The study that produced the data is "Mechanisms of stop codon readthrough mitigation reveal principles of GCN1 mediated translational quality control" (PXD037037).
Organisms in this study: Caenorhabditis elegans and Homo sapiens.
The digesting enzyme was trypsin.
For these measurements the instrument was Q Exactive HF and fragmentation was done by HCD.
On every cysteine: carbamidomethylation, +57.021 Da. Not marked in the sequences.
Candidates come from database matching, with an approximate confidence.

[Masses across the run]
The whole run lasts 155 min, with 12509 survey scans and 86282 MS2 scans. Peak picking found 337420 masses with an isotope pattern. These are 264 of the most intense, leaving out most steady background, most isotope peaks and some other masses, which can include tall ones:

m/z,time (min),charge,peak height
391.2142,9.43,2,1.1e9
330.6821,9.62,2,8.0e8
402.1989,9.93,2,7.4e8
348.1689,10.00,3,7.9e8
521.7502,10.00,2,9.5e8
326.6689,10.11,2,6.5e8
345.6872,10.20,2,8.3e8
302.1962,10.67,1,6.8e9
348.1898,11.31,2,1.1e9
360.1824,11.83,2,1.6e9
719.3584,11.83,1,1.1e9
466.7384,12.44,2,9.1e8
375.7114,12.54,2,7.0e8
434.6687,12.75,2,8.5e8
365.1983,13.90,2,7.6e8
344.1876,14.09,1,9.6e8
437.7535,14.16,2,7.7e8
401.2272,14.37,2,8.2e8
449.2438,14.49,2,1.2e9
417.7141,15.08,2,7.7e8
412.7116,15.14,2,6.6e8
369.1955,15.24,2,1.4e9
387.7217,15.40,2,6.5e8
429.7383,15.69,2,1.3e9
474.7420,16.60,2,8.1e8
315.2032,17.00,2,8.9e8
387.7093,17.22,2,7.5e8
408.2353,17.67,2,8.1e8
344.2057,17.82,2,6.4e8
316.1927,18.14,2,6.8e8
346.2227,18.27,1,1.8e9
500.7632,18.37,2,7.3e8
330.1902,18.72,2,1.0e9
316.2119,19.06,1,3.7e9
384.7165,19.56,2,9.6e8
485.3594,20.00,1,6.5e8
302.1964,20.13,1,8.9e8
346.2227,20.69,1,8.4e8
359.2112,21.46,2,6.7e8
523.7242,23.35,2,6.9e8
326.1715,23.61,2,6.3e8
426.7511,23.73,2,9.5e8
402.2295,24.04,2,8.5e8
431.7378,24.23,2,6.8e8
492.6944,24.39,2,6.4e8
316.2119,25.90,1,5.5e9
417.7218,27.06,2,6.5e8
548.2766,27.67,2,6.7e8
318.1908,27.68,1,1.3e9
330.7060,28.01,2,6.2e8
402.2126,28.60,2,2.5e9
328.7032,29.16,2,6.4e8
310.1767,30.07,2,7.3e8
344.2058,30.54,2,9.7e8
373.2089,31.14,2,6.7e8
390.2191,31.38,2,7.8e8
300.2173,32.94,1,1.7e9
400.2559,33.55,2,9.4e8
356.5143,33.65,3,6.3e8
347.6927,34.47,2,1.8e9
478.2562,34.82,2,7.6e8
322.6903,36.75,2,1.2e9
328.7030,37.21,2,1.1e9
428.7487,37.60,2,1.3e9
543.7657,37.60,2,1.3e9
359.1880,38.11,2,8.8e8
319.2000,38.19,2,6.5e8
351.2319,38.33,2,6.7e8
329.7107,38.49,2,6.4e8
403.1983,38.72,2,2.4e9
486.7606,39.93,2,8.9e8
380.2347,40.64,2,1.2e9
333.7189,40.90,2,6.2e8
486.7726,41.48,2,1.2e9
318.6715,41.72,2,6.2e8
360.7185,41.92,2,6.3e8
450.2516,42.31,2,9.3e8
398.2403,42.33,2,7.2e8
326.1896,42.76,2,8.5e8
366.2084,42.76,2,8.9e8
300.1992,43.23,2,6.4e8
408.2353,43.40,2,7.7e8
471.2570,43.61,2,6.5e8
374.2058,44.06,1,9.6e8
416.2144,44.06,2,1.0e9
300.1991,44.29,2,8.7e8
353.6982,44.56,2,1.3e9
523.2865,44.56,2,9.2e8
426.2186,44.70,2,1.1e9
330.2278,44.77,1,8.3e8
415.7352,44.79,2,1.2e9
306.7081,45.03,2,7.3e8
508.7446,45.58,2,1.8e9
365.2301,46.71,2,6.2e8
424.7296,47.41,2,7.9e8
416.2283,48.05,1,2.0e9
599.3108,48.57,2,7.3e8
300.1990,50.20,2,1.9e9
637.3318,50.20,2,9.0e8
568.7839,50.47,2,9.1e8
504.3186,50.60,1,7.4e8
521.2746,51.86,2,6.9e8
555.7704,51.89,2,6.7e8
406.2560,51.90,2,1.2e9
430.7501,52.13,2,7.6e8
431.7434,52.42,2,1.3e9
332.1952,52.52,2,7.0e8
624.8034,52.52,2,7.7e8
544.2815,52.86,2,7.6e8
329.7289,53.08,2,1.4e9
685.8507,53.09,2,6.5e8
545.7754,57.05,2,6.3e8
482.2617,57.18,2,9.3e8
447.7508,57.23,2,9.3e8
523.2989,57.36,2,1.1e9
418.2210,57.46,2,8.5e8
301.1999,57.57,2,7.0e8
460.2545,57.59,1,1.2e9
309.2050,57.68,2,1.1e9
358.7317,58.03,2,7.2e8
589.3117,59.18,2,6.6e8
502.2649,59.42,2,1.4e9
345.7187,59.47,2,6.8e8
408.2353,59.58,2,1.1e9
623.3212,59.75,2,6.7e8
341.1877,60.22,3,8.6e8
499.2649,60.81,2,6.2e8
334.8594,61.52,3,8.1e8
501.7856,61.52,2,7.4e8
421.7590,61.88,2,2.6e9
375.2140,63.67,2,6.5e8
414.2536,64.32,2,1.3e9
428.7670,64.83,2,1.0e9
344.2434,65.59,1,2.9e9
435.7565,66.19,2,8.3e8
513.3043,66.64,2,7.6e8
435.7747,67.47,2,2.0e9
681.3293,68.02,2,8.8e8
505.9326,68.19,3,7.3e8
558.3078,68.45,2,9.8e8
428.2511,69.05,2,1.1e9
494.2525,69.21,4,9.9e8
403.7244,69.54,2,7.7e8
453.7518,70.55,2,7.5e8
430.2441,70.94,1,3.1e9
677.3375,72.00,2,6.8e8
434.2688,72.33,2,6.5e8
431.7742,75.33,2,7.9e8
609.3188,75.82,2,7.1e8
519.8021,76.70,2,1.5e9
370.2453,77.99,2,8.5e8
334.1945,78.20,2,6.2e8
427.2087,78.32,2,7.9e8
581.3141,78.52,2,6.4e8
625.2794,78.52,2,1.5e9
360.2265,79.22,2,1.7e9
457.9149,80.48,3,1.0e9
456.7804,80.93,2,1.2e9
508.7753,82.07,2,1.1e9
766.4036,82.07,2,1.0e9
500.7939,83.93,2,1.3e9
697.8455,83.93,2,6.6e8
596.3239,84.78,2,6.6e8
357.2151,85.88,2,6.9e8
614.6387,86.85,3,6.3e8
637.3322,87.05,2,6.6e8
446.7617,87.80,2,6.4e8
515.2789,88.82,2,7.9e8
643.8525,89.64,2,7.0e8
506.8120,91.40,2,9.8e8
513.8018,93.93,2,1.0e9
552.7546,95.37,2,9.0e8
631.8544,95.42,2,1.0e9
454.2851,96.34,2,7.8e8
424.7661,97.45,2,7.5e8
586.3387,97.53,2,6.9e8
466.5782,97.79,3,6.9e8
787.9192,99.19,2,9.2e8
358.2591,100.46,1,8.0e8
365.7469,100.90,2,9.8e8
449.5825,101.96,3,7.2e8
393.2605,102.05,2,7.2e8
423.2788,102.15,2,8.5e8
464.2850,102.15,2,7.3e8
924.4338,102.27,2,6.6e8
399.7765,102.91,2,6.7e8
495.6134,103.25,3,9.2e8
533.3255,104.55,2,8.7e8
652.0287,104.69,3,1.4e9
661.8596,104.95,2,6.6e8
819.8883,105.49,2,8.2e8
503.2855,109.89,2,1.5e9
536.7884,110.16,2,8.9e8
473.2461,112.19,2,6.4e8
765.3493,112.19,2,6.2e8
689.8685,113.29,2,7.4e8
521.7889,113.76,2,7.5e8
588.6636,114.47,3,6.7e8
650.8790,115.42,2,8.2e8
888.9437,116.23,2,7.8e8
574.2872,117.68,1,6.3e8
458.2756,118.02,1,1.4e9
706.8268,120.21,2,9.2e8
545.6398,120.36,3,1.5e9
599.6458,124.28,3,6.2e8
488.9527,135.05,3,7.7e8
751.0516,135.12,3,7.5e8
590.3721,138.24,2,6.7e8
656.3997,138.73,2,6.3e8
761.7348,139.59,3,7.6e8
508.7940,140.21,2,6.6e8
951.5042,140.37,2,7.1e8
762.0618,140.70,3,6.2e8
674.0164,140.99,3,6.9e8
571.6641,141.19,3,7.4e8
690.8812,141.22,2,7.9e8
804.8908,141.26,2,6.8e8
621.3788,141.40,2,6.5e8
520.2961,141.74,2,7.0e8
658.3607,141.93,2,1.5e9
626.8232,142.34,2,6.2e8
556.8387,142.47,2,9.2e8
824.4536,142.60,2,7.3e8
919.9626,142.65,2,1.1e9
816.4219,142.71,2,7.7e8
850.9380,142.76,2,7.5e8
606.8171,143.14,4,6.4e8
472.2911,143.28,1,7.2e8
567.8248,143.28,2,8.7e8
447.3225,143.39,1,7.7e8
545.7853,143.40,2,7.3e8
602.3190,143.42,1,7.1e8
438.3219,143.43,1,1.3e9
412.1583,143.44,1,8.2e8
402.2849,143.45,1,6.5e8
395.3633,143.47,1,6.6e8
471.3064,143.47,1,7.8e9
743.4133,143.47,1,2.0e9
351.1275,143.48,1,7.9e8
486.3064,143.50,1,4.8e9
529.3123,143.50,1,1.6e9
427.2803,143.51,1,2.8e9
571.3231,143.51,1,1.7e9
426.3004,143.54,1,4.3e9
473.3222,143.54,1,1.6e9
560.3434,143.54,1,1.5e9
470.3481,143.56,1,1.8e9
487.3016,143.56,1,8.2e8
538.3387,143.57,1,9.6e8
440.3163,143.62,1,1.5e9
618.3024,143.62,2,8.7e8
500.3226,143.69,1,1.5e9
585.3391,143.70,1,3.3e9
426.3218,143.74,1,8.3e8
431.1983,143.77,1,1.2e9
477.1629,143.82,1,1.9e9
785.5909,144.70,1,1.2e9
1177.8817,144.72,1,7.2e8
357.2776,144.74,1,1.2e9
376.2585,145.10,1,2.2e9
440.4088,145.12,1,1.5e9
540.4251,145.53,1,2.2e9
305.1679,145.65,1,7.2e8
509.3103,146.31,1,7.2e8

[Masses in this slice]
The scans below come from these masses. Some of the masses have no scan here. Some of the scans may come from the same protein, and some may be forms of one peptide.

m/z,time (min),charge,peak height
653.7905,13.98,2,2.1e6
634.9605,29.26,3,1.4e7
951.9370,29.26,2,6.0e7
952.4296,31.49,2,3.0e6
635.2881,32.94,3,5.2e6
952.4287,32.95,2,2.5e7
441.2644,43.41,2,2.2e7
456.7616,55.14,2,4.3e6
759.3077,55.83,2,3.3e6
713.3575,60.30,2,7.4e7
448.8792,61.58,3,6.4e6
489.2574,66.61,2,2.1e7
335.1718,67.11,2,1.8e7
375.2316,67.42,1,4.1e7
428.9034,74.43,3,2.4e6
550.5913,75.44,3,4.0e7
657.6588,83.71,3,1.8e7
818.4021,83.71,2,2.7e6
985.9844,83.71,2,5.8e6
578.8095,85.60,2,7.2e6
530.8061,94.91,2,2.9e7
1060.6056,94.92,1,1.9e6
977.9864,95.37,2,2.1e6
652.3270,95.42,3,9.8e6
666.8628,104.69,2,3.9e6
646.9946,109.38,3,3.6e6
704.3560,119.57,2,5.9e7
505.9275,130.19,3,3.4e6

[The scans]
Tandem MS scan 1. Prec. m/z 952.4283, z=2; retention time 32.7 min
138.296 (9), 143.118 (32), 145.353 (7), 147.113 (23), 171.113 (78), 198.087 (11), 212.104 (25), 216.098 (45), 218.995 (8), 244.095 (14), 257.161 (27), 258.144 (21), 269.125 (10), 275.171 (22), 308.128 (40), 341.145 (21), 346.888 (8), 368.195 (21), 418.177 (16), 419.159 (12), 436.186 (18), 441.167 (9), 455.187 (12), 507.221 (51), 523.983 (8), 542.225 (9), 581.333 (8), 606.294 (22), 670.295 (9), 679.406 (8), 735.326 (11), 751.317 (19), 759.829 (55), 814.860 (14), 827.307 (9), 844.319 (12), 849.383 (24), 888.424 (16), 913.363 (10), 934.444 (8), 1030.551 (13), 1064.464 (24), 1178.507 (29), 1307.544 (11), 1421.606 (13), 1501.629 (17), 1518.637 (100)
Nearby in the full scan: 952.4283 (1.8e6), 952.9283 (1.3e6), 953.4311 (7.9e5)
Best hit: VASQPNENSQNEVAQ(+0.98)CK, 99%
From: UPF0375 protein C08F11.12 (C08F11.12, Q9U3R0) (or a close relative)
Fragment annotation: y1 (147.113), y3 (436.186), y4 (507.221), y5 (606.294), y6 (735.326), y7 (849.383), y9 (1064.464), y10 (1178.507), y11 (1307.544), y12 (1421.606), y13 (1518.637), y13^2 (759.829), b2 (171.113), b3 (258.144), y3-H2O (418.177), y3-NH3 (419.159), y13-NH3 (1501.629), y13-NH3^2 (751.317), y14-H2O^2 (814.860), b4-H2O (368.195), a2 (143.118), internal-SQ-H2O (198.087), internal-PN (212.104), internal-SQ (216.098), internal-NE (244.095), internal-PNE (341.145), internal-PNEN (455.187)

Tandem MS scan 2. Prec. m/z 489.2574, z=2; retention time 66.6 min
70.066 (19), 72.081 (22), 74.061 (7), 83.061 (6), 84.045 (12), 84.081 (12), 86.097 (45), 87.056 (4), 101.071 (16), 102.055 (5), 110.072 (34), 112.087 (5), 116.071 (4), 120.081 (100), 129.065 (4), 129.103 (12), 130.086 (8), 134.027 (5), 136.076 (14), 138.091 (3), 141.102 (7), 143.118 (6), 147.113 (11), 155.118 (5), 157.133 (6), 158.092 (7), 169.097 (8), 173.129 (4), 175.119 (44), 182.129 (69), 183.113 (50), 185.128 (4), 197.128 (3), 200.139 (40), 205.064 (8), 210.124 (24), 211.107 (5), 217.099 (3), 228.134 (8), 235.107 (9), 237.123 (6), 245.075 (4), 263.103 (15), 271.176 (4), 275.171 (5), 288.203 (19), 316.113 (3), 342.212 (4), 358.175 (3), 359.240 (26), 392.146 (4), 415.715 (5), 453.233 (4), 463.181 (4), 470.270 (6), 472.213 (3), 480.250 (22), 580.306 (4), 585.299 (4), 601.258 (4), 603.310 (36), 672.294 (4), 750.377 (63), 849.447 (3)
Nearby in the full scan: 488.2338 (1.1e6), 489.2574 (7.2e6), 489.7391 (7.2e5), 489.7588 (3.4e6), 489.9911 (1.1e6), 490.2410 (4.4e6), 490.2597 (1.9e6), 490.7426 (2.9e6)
Best hit: QVFDEAIR, 99%
From: Ras-related protein ced-10 (ced-10, Q03206) (or a close relative)
Fragment annotation: y1 (175.119), y2 (288.203), y3 (359.240), y5 (603.310), y6 (750.377), y7 (849.447), b2 (228.134), y1-NH3 (158.092), y2-NH3 (271.176), y3-NH3 (342.212), y4-H2O (470.270), y5-H2O (585.299), b2-H2O (210.124), b2-NH3 (211.107), b3-NH3 (358.175), b5-H2O (601.258), b6-H2O (672.294), a1 (101.071), a2 (200.139), prec-H2O^2 (480.250), internal-AI-CO (157.133), internal-AI (185.128), internal-FD-CO (235.107), internal-DE (245.075), internal-FD (263.103), internal-DEA (316.113), internal-FDE (392.146), internal-FDEA (463.181), immonium V (72.081), immonium E-H2O (84.045), immonium L/I (86.097), immonium E (102.055), immonium R-NH3 (112.087), immonium F (120.081)

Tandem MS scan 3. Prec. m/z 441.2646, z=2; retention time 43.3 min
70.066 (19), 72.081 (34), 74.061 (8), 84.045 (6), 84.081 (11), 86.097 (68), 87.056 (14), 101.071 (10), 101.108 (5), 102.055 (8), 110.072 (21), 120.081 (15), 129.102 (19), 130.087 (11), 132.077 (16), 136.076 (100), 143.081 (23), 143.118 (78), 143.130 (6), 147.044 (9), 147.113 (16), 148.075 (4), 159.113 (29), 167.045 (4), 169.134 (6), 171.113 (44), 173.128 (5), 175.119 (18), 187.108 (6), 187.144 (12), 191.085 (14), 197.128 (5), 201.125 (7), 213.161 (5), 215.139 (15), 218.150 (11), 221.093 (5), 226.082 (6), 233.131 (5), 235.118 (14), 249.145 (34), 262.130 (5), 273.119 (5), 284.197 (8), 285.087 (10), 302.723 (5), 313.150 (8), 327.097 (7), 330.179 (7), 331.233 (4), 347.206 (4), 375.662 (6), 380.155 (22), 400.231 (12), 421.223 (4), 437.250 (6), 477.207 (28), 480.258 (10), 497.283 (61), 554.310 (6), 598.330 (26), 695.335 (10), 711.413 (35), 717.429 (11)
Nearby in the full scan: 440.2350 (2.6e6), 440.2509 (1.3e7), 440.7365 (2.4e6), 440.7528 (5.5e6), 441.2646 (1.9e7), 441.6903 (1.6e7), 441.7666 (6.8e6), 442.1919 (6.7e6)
Best hit: AVLTPPQR, 98%
From: Ras-related protein ced-10 (ced-10, Q03206)
Fragment annotation: y1 (175.119), y3 (400.231), y4 (497.283), y4^2 (249.145), y5 (598.330), y6 (711.413), b2 (171.113), b3 (284.197), y4-NH3 (480.258), y6-H2O^2 (347.206), a2 (143.118), internal-LT-CO (187.144), internal-LT-H2O (197.128), internal-VL (213.161), internal-LT (215.139), immonium P (70.066), immonium V (72.081), immonium T (74.061), immonium Q-NH3 (84.045), immonium L/I (86.097), immonium Q (101.071)

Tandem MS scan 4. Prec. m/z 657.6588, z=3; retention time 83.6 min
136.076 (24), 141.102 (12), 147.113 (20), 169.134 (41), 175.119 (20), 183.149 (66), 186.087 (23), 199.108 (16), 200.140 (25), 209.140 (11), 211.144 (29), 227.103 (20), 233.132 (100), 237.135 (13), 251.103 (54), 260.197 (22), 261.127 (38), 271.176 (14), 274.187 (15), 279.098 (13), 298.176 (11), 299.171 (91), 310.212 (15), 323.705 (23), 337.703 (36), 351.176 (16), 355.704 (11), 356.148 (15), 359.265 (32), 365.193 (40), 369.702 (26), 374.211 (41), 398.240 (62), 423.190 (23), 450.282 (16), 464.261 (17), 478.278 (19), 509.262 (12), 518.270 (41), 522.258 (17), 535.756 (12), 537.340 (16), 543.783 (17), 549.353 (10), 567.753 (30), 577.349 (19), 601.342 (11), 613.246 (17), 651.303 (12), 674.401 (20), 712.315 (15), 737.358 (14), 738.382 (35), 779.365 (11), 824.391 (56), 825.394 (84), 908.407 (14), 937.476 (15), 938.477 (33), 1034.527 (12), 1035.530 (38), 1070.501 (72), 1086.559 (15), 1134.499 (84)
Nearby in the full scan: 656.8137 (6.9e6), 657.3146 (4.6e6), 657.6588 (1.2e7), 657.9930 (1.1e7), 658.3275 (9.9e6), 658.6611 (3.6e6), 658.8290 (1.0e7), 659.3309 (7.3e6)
Best hit: M(+15.99)LILNHVPEEQEVM(+15.99)EK, 99%
From: Saposin B-type domain-containing protein (spp-13, O17387)
Fragment annotation: y1 (147.113), y3 (423.190), y4 (522.258), y5 (651.303), y6 (779.365), y7 (908.407), y9 (1134.499), y9^2 (567.753), b2 (261.127), b3 (374.211), b5 (601.342), b6^2 (369.702), y9-CH4SO (1070.501), y9-CH4SO^2 (535.756), b3-CH4SO (310.212), b5-CH4SO (537.340), b6-CH4SO (674.401), a2 (233.132), internal-NHV (351.176), internal-PEE (356.148), internal-LNH (365.193), internal-LNHV (464.261), internal-ILNH (478.278), internal-PEEQE (613.246), internal-PEEQEV (712.315)
Probably mixed in: DYPLSGYNEVR (2+), giving y1 (175.119), y2 (274.187), b2 (279.098), y6 (737.358), y7 (824.391), y8 (937.476), y9 (1034.527)

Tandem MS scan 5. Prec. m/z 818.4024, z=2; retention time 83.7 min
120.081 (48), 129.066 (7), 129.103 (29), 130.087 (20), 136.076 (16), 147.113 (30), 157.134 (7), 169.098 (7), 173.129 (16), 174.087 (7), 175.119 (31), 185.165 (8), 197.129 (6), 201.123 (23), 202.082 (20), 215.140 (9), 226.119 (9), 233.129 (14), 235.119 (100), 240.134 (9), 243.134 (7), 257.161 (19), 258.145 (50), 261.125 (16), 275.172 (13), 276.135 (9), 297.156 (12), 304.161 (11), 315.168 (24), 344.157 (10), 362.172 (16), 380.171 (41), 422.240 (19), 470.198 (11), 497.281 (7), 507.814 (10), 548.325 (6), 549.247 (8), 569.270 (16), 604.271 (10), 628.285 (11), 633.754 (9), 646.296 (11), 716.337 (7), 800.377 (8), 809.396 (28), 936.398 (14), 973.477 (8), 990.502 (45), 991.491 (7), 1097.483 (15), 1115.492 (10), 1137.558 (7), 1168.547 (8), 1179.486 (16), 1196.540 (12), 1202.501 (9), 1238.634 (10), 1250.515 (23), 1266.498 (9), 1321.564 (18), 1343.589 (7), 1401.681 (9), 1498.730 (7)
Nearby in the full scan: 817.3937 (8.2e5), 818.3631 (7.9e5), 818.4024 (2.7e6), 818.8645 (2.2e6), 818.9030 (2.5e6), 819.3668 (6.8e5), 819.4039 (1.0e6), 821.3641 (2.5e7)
Best hit: HPYTFPGGSGNVFQK, 99%
From: Polypeptide N-acetylgalactosaminyltransferase 4 (gly-4, Q8I136)
Fragment annotation: y1 (147.113), y2 (275.172), y3 (422.240), y10 (990.502), y13 (1401.681), y14 (1498.730), b2 (235.119), b5 (646.296), b7 (800.377), b11 (1115.492), y1-H2O (129.103), y1-NH3 (130.087), y2-H2O (257.161), y2-NH3 (258.145), y10-NH3 (973.477), b3-H2O (380.171), b5-H2O (628.285), b11-H2O (1097.483), b11-H2O^2 (549.247), b12-H2O (1196.540), prec-H2O^2 (809.396), internal-GGS (202.082), internal-PY-CO (233.129), internal-PY (261.125), internal-FQ (276.135), internal-PYT (362.172), internal-PGGSGN (470.198), immonium F (120.081), immonium Y (136.076)

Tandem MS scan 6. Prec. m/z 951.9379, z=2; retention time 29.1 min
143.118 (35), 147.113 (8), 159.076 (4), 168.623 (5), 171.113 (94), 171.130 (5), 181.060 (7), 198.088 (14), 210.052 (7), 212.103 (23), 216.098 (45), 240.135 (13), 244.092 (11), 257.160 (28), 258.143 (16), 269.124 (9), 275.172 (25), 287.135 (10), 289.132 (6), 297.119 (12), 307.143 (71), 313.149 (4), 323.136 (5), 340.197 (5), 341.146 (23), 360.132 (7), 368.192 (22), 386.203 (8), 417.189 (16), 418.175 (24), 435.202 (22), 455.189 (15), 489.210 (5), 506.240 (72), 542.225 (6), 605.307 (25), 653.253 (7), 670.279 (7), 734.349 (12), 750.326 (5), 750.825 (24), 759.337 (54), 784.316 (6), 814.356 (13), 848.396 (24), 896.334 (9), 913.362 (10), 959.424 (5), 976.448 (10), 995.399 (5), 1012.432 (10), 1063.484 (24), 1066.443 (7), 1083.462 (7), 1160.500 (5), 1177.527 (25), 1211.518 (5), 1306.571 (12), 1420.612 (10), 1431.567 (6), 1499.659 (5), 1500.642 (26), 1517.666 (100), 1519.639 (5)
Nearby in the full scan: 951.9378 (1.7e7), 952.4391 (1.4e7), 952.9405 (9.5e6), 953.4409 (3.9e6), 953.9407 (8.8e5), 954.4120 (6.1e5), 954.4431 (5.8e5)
Relative to scan 1, this peptide measures about 0.98 Da lighter. Recurring here: scan 1's b2, b3 and y1. Shifted by that mass: that scan's y3 to 435.202, y4 to 506.240, y5 to 605.307, y6 to 734.349, y7 to 848.396.
Best hit: VASQPNENSQNEVAQCK, 99%
From: UPF0375 protein C08F11.12 (C08F11.12, Q9U3R0) (or a close relative)
Fragment annotation: y1 (147.113), y2 (307.143), y3 (435.202), y4 (506.240), y5 (605.307), y6 (734.349), y7 (848.396), y8 (976.448), y9 (1063.484), y10 (1177.527), y11 (1306.571), y12 (1420.612), y13 (1517.666), y13^2 (759.337), b2 (171.113), b3 (258.143), b4 (386.203), y2-H2O (289.132), y3-H2O (417.189), y3-NH3 (418.175), y4-NH3 (489.210), y8-NH3 (959.424), y10-NH3 (1160.500), y13-H2O (1499.659), y13-NH3 (1500.642), y13-H2O^2 (750.326), y13-NH3^2 (750.825), y14-H2O^2 (814.356), b3-H2O (240.135), b4-H2O (368.192), a2 (143.118), internal-AS (159.076), internal-SQ-H2O (198.088), internal-PN (212.103), internal-SQ (216.098), internal-NE (244.092), internal-ASQ-H2O (269.124), internal-ASQ (287.135), internal-SQP (313.149), internal-PNE-H2O (323.136), internal-PNE (341.146), internal-AQC (360.132), internal-PNEN (455.189), internal-PNENSQ (670.279)

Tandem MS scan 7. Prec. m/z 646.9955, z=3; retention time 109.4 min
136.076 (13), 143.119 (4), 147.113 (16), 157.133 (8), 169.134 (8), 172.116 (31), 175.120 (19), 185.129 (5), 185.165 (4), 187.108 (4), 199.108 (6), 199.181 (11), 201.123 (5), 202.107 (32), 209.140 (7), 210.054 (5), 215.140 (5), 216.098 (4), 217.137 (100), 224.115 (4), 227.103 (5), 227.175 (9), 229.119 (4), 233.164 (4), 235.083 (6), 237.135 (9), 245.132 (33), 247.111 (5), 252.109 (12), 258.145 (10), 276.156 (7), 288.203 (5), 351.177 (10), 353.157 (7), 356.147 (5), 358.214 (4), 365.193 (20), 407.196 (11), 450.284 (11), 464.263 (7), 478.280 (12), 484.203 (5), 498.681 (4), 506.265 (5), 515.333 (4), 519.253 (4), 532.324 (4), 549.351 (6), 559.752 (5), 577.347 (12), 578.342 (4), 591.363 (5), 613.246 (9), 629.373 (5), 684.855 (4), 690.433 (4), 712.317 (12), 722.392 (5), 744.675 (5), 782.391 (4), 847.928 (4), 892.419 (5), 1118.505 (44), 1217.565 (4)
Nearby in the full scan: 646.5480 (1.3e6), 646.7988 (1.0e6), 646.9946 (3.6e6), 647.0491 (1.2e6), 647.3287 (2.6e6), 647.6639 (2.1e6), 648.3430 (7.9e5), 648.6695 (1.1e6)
Best hit: MLILNHVPEEQEVMEK, 99%
From: Saposin B-type domain-containing protein (spp-13, O17387)
Fragment annotation: y1 (147.113), y2 (276.156), y3 (407.196), y4 (506.265), y7 (892.419), y9 (1118.505), y9^2 (559.752), y10 (1217.565), y14^2 (847.928), b2 (245.132), b3 (358.214), b6 (722.392), y2-H2O (258.145), a2 (217.137), internal-NHV (351.177), internal-PEE (356.147), internal-LNH (365.193), internal-LNHV (464.263), internal-ILNH (478.280), internal-PEEQ (484.203), internal-PEEQE (613.246), internal-PEEQEV (712.317)

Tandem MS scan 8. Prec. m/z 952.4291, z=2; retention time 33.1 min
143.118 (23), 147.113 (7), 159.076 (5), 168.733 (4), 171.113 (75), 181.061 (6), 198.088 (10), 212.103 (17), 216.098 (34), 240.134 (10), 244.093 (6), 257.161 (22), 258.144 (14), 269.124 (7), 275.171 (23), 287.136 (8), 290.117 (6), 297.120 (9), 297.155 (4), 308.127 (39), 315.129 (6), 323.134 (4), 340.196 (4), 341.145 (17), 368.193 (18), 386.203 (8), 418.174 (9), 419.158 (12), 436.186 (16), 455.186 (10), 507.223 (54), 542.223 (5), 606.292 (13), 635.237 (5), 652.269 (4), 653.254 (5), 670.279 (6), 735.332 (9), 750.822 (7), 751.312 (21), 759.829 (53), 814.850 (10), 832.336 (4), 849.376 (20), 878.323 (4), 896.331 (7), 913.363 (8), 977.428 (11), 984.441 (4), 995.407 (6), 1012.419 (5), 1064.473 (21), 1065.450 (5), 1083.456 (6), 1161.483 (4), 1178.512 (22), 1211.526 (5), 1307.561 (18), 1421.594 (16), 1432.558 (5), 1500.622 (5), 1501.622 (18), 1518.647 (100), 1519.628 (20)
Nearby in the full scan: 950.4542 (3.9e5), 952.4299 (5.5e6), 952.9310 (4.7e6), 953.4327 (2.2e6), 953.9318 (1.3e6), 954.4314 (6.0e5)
The same precursor as scan 1 and at about the same time. Recurring here: scan 1's y6, y7, y9, y10, y11, y12, y13 and y13^2.
Best hit: VASQPNENSQNEVAQ(+0.98)CK, 99%
From: UPF0375 protein C08F11.12 (C08F11.12, Q9U3R0) (or a close relative)
Fragment annotation: y1 (147.113), y3 (436.186), y4 (507.223), y5 (606.292), y6 (735.332), y7 (849.376), y8 (977.428), y9 (1064.473), y10 (1178.512), y11 (1307.561), y12 (1421.594), y13 (1518.647), y13^2 (759.829), b2 (171.113), b3 (258.144), b4 (386.203), y2-NH3 (290.117), y3-H2O (418.174), y3-NH3 (419.158), y10-NH3 (1161.483), y13-NH3 (1501.622), y13-H2O^2 (750.822), y13-NH3^2 (751.312), y14-H2O^2 (814.850), b3-H2O (240.134), b4-H2O (368.193), a2 (143.118), internal-AS (159.076), internal-SQ-H2O (198.088), internal-PN (212.103), internal-SQ (216.098), internal-NE (244.093), internal-ASQ-H2O (269.124), internal-ASQ (287.136), internal-PNE-H2O (323.134), internal-PNE (341.145), internal-PNEN (455.186), internal-PNENS (542.223), internal-PNENSQ (670.279)

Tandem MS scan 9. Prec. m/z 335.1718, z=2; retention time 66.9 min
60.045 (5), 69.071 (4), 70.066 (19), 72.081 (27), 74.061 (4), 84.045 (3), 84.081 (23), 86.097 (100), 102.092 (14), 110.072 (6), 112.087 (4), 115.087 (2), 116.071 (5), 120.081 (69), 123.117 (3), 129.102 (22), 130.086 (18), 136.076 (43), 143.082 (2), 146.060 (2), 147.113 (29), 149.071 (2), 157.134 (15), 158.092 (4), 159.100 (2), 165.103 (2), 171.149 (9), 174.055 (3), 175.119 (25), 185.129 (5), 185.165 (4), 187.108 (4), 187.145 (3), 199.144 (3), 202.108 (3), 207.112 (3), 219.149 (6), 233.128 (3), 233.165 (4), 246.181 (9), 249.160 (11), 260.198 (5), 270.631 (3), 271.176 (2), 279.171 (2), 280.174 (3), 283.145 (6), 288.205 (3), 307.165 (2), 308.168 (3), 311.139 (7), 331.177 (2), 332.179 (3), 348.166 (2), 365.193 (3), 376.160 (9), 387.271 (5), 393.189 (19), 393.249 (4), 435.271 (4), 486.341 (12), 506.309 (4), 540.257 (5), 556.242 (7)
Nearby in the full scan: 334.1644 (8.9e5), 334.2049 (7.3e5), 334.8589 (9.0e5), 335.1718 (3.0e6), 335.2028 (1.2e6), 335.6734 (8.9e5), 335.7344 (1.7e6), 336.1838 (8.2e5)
Best hit: no reliable match

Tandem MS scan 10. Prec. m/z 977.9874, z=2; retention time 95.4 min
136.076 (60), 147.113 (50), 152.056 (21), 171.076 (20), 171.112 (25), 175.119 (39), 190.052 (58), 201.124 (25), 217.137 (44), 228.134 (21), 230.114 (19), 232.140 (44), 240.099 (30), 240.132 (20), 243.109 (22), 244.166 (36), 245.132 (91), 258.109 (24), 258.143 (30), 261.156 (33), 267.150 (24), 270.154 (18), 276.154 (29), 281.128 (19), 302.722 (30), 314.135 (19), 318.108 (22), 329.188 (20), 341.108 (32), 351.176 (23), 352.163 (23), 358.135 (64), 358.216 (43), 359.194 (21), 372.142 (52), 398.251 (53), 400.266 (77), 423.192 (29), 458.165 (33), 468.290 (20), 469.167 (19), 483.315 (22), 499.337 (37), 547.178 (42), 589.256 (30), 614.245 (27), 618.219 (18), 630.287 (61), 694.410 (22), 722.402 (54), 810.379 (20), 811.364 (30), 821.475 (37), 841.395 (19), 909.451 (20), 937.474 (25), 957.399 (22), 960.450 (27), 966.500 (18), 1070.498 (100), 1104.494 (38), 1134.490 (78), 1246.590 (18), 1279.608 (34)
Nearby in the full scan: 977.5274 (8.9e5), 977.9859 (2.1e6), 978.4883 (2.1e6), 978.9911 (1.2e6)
Against scan 4, this peptide measures about 15.99 Da lighter. Recurring here: scan 4's y1, y3 and y9. Shifted by that mass: scan 4's b2 to 245.132, b3 to 358.216.
Best hit: MLILNHVPEEQEVM(+15.99)EK, 90%
From: Saposin B-type domain-containing protein (spp-13, O17387)
Fragment annotation: y1 (147.113), y2 (276.154), y3 (423.192), y9 (1134.490), b2 (245.132), b3 (358.216), b6 (722.402), b7 (821.475), y2-H2O (258.143), y3-CH4SO (359.194), y9-CH4SO (1070.498), a2 (217.137), a6 (694.410), internal-NHV (351.176)

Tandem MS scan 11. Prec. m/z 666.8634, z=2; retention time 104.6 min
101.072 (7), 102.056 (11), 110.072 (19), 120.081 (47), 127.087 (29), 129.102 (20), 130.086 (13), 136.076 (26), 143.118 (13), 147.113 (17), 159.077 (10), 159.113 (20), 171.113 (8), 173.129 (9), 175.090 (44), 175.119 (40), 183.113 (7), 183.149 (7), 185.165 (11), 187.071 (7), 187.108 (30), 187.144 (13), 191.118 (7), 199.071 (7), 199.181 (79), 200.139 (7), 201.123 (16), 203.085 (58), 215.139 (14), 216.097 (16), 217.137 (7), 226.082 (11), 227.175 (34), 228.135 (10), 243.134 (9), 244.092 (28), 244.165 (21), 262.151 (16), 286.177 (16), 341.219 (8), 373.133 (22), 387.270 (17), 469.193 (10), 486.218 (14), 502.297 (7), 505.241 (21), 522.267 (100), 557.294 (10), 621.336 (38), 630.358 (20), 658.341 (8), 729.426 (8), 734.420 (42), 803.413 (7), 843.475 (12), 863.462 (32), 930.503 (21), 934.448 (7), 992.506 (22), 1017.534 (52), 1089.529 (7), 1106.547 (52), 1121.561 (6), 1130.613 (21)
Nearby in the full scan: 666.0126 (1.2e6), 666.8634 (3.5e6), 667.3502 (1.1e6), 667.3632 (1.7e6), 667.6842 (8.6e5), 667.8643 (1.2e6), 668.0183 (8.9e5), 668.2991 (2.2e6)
Best hit: LLNEELVPSYR, 99%
From: DUF4105 domain-containing protein (CELE_W10G11.19, O44923)
Fragment annotation: y1 (175.119), y4 (522.267), y5 (621.336), y6 (734.420), y7 (863.462), y8 (992.506), y9 (1106.547), b2 (227.175), b3 (341.219), y4-NH3 (505.241), y9-NH3 (1089.529), a2 (199.181), internal-NEE (373.133), internal-LNEE (486.218), immonium E (102.056), immonium Y (136.076)

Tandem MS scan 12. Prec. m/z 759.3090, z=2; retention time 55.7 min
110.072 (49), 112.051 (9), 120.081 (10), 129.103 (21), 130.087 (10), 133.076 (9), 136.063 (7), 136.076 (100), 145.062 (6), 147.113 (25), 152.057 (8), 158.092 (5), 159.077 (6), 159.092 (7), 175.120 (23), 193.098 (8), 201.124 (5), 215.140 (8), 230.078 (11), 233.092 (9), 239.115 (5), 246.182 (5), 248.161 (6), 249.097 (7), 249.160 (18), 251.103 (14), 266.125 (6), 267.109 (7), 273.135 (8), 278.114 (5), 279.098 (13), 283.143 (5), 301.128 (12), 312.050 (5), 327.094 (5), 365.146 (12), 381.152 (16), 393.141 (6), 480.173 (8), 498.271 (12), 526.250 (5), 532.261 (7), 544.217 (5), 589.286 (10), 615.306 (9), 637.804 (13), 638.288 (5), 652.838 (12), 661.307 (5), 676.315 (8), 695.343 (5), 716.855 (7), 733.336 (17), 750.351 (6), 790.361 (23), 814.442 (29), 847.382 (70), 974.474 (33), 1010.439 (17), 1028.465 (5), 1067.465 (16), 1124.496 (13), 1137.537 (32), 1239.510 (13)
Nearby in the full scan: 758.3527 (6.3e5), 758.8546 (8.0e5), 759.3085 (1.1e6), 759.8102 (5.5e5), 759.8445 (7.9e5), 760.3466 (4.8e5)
Best hit: YDN(+0.98)GGYGGGSGGGGRW, 90%
From: RNA helicase (ddx-17, Q9XUW5)
Fragment annotation: y5 (532.261), y6 (589.286), y7 (676.315), y8 (733.336), y9 (790.361), y10 (847.382), y11 (1010.439), y12 (1067.465), y13 (1124.496), y14 (1239.510), b2 (279.098), a2 (251.103), internal-N(+0.98)GG (230.078), internal-GGY (278.114), internal-N(+0.98)GGY (393.141), immonium Y (136.076), immonium W (159.092)

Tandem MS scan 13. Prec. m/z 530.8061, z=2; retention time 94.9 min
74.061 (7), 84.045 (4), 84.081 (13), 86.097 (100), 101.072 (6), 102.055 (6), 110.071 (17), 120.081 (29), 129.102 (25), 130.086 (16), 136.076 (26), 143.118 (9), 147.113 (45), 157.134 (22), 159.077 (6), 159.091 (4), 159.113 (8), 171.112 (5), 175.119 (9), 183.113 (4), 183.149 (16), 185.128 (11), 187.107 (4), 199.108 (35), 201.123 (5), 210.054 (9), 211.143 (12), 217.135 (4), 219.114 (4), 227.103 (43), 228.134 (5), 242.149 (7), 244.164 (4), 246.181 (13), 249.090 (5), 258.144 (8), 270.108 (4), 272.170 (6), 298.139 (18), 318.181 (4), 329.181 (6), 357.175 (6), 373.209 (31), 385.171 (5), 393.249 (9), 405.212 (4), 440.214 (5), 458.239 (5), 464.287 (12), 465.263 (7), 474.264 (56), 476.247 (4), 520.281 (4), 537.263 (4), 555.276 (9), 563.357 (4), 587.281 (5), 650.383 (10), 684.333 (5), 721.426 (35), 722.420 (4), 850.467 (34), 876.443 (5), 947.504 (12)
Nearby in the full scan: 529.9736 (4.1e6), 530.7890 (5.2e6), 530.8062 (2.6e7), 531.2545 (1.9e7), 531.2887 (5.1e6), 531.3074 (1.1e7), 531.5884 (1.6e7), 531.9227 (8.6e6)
Best hit: LPEASVAFVK, 99%
From: DUF7596 domain-containing protein (C01B10.11, Q3Y3Z9)
Fragment annotation: y1 (147.113), y2 (246.181), y3 (393.249), y4 (464.287), y5 (563.357), y6 (650.383), y7 (721.426), y8 (850.467), y9^2 (474.264), b2 (211.143), y1-H2O (129.102), y1-NH3 (130.086), y9-H2O^2 (465.263), a2 (183.149), internal-VA-CO (143.118), internal-AS (159.077), internal-SV-CO (159.113), internal-VA (171.112), internal-SV (187.107), internal-PE-CO (199.108), internal-AF (219.114), internal-PE (227.103), internal-ASV (258.144), internal-PEA (298.139), internal-VAF (318.181), internal-ASVA (329.181), internal-PEAS (385.171), internal-SVAF (405.212), internal-PEASVA (555.276), immonium E-H2O (84.045), immonium K-NH3 (84.081), immonium L/I (86.097), immonium E (102.055), immonium F (120.081)

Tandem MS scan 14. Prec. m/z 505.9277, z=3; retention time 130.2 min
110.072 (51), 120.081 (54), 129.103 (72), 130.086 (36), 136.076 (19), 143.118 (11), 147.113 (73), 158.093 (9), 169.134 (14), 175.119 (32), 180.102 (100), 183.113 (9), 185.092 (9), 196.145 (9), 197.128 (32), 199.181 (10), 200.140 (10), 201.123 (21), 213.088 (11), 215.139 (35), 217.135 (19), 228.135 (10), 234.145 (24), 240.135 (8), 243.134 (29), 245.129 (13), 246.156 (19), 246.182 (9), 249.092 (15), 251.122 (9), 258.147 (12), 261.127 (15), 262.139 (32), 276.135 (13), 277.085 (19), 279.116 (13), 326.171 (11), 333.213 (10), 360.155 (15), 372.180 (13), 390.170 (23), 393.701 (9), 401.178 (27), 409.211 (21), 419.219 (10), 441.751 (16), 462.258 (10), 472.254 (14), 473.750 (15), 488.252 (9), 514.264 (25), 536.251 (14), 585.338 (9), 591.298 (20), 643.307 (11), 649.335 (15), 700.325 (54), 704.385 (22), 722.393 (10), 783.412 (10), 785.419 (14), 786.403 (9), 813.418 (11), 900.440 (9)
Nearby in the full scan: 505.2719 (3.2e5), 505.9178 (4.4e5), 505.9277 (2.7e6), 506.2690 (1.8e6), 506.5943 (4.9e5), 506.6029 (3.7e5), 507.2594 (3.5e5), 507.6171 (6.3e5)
Best hit: LM(+15.99)ELLNHIM(+15.99)NQK, 99%
From: RNA helicase (ddx-17, Q9XUW5)
Fragment annotation: y1 (147.113), y4 (536.251), y5 (649.335), y6^2 (393.701), y7 (900.440), y10^3 (419.219), b2 (261.127), b3 (390.170), y1-H2O (129.103), y1-NH3 (130.086), y2-NH3 (258.147), y4-CH4SO (472.254), y5-CH4SO (585.338), y6-CH4SO (722.393), b2-CH4SO (197.128), b3-CH4SO (326.171), immonium H (110.072)

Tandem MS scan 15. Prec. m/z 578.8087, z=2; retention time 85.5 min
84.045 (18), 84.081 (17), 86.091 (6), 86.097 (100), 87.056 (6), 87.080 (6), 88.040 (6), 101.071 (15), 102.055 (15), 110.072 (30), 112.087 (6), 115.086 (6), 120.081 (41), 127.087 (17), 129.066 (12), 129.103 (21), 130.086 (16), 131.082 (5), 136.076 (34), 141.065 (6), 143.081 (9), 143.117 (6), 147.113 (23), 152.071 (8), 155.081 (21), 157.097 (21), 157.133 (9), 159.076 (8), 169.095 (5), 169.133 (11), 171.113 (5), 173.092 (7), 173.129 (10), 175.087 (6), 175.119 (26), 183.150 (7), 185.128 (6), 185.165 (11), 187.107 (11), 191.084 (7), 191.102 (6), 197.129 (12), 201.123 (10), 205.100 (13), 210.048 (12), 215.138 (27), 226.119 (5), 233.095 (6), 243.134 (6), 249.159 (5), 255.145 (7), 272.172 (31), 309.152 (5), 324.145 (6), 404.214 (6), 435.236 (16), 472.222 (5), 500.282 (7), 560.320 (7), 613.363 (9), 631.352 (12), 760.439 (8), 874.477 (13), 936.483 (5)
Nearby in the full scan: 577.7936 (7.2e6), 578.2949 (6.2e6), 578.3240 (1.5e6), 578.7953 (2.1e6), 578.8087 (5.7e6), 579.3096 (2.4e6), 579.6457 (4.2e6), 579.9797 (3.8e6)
Best hit: GPQNFLVEPR, 99%
From: Dynein heavy chain 1, axonemal (CELE_Y77E11A.7, U4PEX3)
Fragment annotation: y1 (175.119), y2 (272.172), y4 (500.282), y5 (613.363), y6 (760.439), y7 (874.477), b2 (155.081), a2 (127.087), a3 (255.145), immonium E-H2O (84.045), immonium L/I (86.097), immonium N (87.056), immonium Q (101.071), immonium E (102.055), immonium R-NH3 (112.087), immonium F (120.081)

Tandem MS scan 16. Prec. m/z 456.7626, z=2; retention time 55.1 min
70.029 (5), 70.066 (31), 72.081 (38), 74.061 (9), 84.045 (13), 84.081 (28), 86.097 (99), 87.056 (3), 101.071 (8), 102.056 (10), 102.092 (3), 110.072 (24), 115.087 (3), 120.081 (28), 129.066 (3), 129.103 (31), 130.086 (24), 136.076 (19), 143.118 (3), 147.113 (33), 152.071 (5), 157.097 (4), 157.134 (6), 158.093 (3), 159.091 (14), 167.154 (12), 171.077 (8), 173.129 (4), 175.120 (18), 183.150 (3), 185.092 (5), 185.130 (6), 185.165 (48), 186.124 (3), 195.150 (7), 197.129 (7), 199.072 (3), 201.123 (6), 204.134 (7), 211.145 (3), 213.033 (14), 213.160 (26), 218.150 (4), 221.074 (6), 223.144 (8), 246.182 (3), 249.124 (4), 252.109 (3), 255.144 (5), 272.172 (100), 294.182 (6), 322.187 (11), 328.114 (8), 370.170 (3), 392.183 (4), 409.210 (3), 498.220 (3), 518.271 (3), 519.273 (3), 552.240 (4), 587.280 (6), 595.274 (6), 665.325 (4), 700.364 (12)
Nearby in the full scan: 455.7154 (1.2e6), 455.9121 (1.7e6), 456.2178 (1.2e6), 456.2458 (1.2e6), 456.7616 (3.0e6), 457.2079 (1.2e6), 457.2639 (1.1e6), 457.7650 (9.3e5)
Best hit: IVLAEDPR, 95%
From: Minor tail protein (rexd-1, Q9N412)
Fragment annotation: y1 (175.120), y2 (272.172), y5 (587.280), y6 (700.364), b2 (213.160), y1-NH3 (158.093), y2-NH3 (255.144), y3-NH3 (370.170), b2-H2O (195.150), a2 (185.165), internal-LA-CO (157.134), internal-LA (185.130), immonium P (70.066), immonium V (72.081), immonium E-H2O (84.045), immonium L/I (86.097), immonium E (102.056)

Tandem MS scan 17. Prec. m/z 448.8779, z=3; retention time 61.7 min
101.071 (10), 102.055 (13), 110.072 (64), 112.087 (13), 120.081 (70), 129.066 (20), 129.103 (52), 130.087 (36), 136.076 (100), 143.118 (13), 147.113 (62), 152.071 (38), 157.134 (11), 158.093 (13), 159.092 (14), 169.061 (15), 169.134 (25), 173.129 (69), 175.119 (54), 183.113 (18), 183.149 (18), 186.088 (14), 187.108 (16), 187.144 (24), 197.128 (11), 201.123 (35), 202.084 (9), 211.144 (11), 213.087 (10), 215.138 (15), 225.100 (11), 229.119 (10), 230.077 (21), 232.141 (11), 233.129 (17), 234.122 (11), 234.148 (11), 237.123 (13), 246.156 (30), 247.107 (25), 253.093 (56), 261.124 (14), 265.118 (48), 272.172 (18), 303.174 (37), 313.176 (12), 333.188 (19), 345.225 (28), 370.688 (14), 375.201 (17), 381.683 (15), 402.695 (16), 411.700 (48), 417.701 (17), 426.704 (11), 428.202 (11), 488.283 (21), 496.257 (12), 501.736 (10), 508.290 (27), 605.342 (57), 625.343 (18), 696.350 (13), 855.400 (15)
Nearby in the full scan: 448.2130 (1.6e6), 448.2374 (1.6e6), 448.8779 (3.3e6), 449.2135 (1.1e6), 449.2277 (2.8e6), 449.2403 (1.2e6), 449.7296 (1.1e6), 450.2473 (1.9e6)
Best hit: LDNFDDHLEAR, 99%
From: DUF4105 domain-containing protein (CELE_W10G11.19, O44923)
Fragment annotation: y1 (175.119), y2 (246.156), y3 (375.201), y4 (488.283), y5 (625.343), y5^2 (313.176), y6^2 (370.688), y7 (855.400), y7^2 (428.202), y8^2 (501.736), b2 (229.119), y1-NH3 (158.093), a2 (201.123), immonium E (102.055), immonium H (110.072), immonium R-NH3 (112.087), immonium F (120.081)

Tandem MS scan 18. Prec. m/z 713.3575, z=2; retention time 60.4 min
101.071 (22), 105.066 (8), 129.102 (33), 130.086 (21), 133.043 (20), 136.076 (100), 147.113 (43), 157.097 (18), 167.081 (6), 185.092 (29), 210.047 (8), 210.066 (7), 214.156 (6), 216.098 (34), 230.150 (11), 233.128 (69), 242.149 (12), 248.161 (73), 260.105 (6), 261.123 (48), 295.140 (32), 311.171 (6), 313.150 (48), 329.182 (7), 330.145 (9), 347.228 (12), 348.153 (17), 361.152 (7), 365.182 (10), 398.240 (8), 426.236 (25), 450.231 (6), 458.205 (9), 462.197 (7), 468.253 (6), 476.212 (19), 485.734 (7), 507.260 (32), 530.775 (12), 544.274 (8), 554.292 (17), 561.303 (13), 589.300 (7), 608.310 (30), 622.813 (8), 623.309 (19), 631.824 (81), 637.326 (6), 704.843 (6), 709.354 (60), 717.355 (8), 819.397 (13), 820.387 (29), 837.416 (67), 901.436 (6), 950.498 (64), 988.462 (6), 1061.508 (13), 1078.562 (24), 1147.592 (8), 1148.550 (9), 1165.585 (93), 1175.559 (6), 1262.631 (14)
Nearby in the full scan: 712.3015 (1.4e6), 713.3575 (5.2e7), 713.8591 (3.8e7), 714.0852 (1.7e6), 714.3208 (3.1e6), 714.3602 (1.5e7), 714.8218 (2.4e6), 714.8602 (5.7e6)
Best hit: YPSQLQTTCVTK, 99%
From: UPF0375 protein C08F11.12 (C08F11.12, Q9U3R0) (or a close relative)
Fragment annotation: y1 (147.113), y2 (248.161), y3 (347.228), y4 (507.260), y5 (608.310), y6 (709.354), y7 (837.416), y8 (950.498), y9 (1078.562), y10 (1165.585), y11 (1262.631), y11^2 (631.824), b2 (261.123), b3 (348.153), b4 (476.212), b5 (589.300), b6 (717.355), y1-H2O (129.102), y1-NH3 (130.086), y2-H2O (230.150), y7-H2O (819.397), y7-NH3 (820.387), y9-H2O^2 (530.775), y10-H2O (1147.592), y10-NH3 (1148.550), y11-H2O^2 (622.813), y11-NH3^2 (623.309), b3-H2O (330.145), b4-H2O (458.205), b8-H2O (901.436), a2 (233.128), a5 (561.303), prec-NH3^2 (704.843), internal-PS-CO (157.097), internal-PS-H2O (167.081), internal-PS (185.092), internal-QL-CO (214.156), internal-SQ (216.098), internal-QL (242.149), internal-CV (260.105), internal-PSQ-H2O (295.140), internal-SQL-H2O (311.171), internal-PSQ (313.150), internal-SQL (329.182), internal-TCV (361.152), internal-PSQL (426.236), internal-PSQLQ (554.292), immonium Q (101.071), immonium C(cam) (133.043), immonium Y (136.076)

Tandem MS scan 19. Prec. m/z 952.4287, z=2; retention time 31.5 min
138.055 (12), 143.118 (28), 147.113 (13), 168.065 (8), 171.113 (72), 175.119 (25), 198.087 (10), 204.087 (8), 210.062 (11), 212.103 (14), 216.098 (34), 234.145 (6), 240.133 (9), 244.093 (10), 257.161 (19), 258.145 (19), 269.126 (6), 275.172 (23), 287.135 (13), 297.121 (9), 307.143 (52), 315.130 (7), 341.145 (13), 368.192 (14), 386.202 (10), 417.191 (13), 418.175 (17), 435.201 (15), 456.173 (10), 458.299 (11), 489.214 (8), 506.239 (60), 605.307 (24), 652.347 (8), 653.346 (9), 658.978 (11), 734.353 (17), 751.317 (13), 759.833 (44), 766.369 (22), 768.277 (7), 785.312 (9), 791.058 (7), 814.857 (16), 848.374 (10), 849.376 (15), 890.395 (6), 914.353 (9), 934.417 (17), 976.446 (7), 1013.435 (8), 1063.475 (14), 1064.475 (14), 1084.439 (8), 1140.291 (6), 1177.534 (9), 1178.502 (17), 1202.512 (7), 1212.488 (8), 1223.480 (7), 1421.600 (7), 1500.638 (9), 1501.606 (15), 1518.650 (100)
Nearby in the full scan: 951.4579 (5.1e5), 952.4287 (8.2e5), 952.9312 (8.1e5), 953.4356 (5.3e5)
Best hit: VASQPNENSQN(+0.98)EVAQCK, 45% or VASQPNEN(+0.98)SQNEVAQCK, 40% or VASQPN(+0.98)ENSQNEVAQCK, 10%
From: UPF0375 protein C08F11.12 (C08F11.12, Q9U3R0) (or a close relative)
Fragment annotation (first sequence): y1 (147.113), y2 (307.143), y3 (435.201), y4 (506.239), y5 (605.307), y6 (734.353), y7 (849.376), y9 (1064.475), y10 (1178.502), y12 (1421.600), y13 (1518.650), y13^2 (759.833), b2 (171.113), b3 (258.145), b4 (386.202), y3-H2O (417.191), y3-NH3 (418.175), y13-H2O (1500.638), y13-NH3^2 (751.317), y14-H2O^2 (814.857), b3-H2O (240.133), b4-H2O (368.192), a2 (143.118), internal-SQ-H2O (198.087), internal-PN (212.103), internal-SQ (216.098), internal-NE (244.093), internal-ASQ-H2O (269.126), internal-ASQ (287.135), internal-PNE (341.145)

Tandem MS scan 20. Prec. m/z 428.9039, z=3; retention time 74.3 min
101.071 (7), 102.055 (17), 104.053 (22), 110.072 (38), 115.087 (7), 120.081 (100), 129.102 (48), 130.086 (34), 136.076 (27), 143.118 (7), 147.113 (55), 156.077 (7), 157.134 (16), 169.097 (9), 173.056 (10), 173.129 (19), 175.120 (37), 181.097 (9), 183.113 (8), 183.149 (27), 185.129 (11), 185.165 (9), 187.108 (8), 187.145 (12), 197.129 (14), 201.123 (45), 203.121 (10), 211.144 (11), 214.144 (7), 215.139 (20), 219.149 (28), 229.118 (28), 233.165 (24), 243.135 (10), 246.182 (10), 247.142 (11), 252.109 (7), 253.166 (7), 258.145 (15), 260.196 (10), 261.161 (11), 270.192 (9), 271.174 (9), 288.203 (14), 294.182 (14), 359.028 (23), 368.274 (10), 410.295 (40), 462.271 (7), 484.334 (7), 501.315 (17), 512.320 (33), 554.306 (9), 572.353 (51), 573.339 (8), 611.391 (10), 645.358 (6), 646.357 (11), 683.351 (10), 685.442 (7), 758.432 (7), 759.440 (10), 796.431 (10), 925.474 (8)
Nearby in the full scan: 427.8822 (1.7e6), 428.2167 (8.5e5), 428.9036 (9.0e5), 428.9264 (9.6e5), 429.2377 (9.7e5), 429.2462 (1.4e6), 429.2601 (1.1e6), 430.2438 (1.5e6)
Best hit: IFVEIEGNHVK, 95%
From: Dynein heavy chain 1, axonemal (CELE_Y77E11A.7, U4PEX3)
Fragment annotation: y1 (147.113), y2 (246.182), y5 (554.306), y6 (683.351), y7 (796.431), y8 (925.474), b2 (261.161), y1-H2O (129.102), y1-NH3 (130.086), a2 (233.165), immonium E (102.055), immonium H (110.072), immonium F (120.081)

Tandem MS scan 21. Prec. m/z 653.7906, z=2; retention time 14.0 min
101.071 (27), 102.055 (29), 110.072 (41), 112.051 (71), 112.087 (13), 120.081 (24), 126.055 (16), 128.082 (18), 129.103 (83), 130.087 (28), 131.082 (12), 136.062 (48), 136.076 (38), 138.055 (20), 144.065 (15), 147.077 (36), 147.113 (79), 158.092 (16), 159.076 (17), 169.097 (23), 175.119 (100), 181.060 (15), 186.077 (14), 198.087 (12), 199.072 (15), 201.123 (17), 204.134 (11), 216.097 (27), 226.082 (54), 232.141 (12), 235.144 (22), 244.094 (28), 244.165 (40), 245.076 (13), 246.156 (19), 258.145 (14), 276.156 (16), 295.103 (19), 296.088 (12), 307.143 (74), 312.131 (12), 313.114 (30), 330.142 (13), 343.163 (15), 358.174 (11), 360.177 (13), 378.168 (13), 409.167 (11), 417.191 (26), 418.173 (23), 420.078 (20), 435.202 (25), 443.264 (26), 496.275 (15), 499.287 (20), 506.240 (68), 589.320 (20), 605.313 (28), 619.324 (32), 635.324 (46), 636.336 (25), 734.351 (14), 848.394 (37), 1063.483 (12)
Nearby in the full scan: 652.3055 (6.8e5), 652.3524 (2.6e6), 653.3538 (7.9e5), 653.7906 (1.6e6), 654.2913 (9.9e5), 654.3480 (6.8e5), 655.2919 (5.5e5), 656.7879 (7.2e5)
Compared with scan 6, this peptide measures about 596.29 Da lighter. Recurring here: scan 6's y1, y2, y3, y4, y5, y6, y7 and y9.
Best hit: ENSQNEVAQCK, 99%
From: UPF0375 protein C08F11.12 (C08F11.12, Q9U3R0) (or a close relative)
Fragment annotation: y1 (147.113), y2 (307.143), y3 (435.202), y4 (506.240), y5 (605.313), y6 (734.351), y7 (848.394), y9 (1063.483), b2 (244.094), y1-H2O (129.103), y1-NH3 (130.087), y3-H2O (417.191), y3-NH3 (418.173), b2-H2O (226.082), b3-H2O (313.114), a1 (102.055), a2 (216.097), internal-NSQ-H2O (312.131), internal-NSQ (330.142), internal-NEV (343.163), immonium Q (101.071)

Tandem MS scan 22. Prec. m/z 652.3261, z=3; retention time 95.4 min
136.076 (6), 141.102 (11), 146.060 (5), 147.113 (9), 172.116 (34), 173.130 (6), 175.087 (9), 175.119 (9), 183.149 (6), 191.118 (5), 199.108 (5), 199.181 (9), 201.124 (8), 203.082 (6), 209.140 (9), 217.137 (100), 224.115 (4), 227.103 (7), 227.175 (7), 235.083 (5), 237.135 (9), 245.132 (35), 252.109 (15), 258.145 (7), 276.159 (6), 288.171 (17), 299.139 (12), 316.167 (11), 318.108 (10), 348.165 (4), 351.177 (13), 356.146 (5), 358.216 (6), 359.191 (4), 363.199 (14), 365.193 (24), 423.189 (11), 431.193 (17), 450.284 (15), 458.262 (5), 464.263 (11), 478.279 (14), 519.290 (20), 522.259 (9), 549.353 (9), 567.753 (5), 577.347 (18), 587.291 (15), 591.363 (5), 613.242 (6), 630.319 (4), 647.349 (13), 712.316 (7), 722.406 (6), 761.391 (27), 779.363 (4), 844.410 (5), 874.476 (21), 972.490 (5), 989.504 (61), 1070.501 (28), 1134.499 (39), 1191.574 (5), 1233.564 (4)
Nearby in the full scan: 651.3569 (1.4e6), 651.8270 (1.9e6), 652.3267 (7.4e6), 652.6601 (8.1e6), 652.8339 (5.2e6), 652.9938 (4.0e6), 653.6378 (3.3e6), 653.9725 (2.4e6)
The same neutral mass as scan 10, at another charge and at about the same time. Shared peaks include scan 10's b2, b3, b6, y1, y3 and y9.
Best hit: MLILNHVPEEQEVM(+15.99)EK, 99%
From: Saposin B-type domain-containing protein (spp-13, O17387)
Fragment annotation: y1 (147.113), y3 (423.189), y4 (522.259), y6 (779.363), y9 (1134.499), y9^2 (567.753), y10 (1233.564), b2 (245.132), b3 (358.216), b6 (722.406), y2-H2O (258.145), y3-CH4SO (359.191), y4-CH4SO (458.262), y7-CH4SO (844.410), y9-CH4SO (1070.501), a2 (217.137), internal-NHV (351.177), internal-PEE (356.146), internal-LNH (365.193), internal-LNHV (464.263), internal-ILNH (478.279), internal-PEEQEV (712.316)

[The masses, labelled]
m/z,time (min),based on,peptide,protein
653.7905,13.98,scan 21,ENSQNEVAQCK,C08F11.12 (or a close relative)
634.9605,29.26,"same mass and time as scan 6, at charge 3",VASQPNENSQNEVAQCK,C08F11.12 (or a close relative)
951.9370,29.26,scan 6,VASQPNENSQNEVAQCK,C08F11.12 (or a close relative)
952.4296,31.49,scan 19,VASQPNENSQN(+0.98)EVAQCK (site uncertain),C08F11.12 (or a close relative)
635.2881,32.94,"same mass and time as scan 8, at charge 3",VASQPNENSQNEVAQ(+0.98)CK,C08F11.12 (or a close relative)
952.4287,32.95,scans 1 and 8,VASQPNENSQNEVAQ(+0.98)CK,C08F11.12 (or a close relative)
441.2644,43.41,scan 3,AVLTPPQR,ced-10
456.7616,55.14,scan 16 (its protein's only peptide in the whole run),IVLAEDPR,rexd-1 (rests on one peptide)
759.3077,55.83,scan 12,YDN(+0.98)GGYGGGSGGGGRW,ddx-17
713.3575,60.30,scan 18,YPSQLQTTCVTK,C08F11.12 (or a close relative)
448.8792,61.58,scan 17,LDNFDDHLEAR,DUF4105 domain-containing protein (O44923)
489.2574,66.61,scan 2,QVFDEAIR,ced-10 (or a close relative)
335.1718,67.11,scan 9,unknown,-
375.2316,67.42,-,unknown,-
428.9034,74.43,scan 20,IFVEIEGNHVK,"Dynein heavy chain 1, axonemal (U4PEX3)"
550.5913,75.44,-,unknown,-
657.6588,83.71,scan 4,M(+15.99)LILNHVPEEQEVM(+15.99)EK,spp-13
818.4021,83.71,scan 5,HPYTFPGGSGNVFQK,gly-4
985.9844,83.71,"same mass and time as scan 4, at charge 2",M(+15.99)LILNHVPEEQEVM(+15.99)EK,spp-13
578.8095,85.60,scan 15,GPQNFLVEPR,"Dynein heavy chain 1, axonemal (U4PEX3)"
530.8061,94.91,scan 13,LPEASVAFVK,C01B10.11
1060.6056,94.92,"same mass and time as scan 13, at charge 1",LPEASVAFVK,C01B10.11
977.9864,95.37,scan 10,MLILNHVPEEQEVM(+15.99)EK,spp-13
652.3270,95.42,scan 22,MLILNHVPEEQEVM(+15.99)EK,spp-13
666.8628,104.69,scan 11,LLNEELVPSYR,DUF4105 domain-containing protein (O44923)
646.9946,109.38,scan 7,MLILNHVPEEQEVMEK,spp-13
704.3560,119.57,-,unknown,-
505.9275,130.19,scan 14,LM(+15.99)ELLNHIM(+15.99)NQK,ddx-17

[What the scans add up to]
- Scans 1, 6, 8, 18, 19 and 21: 3 peptides of UPF0375 protein C08F11.12 (C08F11.12, Q9U3R0). These scans cover residues 21-32 and 72-88 of its 117 residues. Each could also come from a close relative.
- Scans 2 and 3: 2 peptides of Ras-related protein ced-10 (ced-10, Q03206). These scans cover residues 167-182 of its 191 residues. 1 of the peptides could also come from a close relative.
- Scans 11 and 17: 2 peptides of DUF4105 domain-containing protein (CELE_W10G11.19, O44923). These scans cover residues 217-227 and 251-261 of its 508 residues.
- Scans 12 and 14: 2 peptides of RNA helicase (ddx-17, Q9XUW5). These scans cover residues 364-375 and 546-561 of its 561 residues.
- Scans 15 and 20: 2 peptides of Dynein heavy chain 1, axonemal (CELE_Y77E11A.7, U4PEX3). These scans cover residues 219-228 and 255-265 of its 622 residues.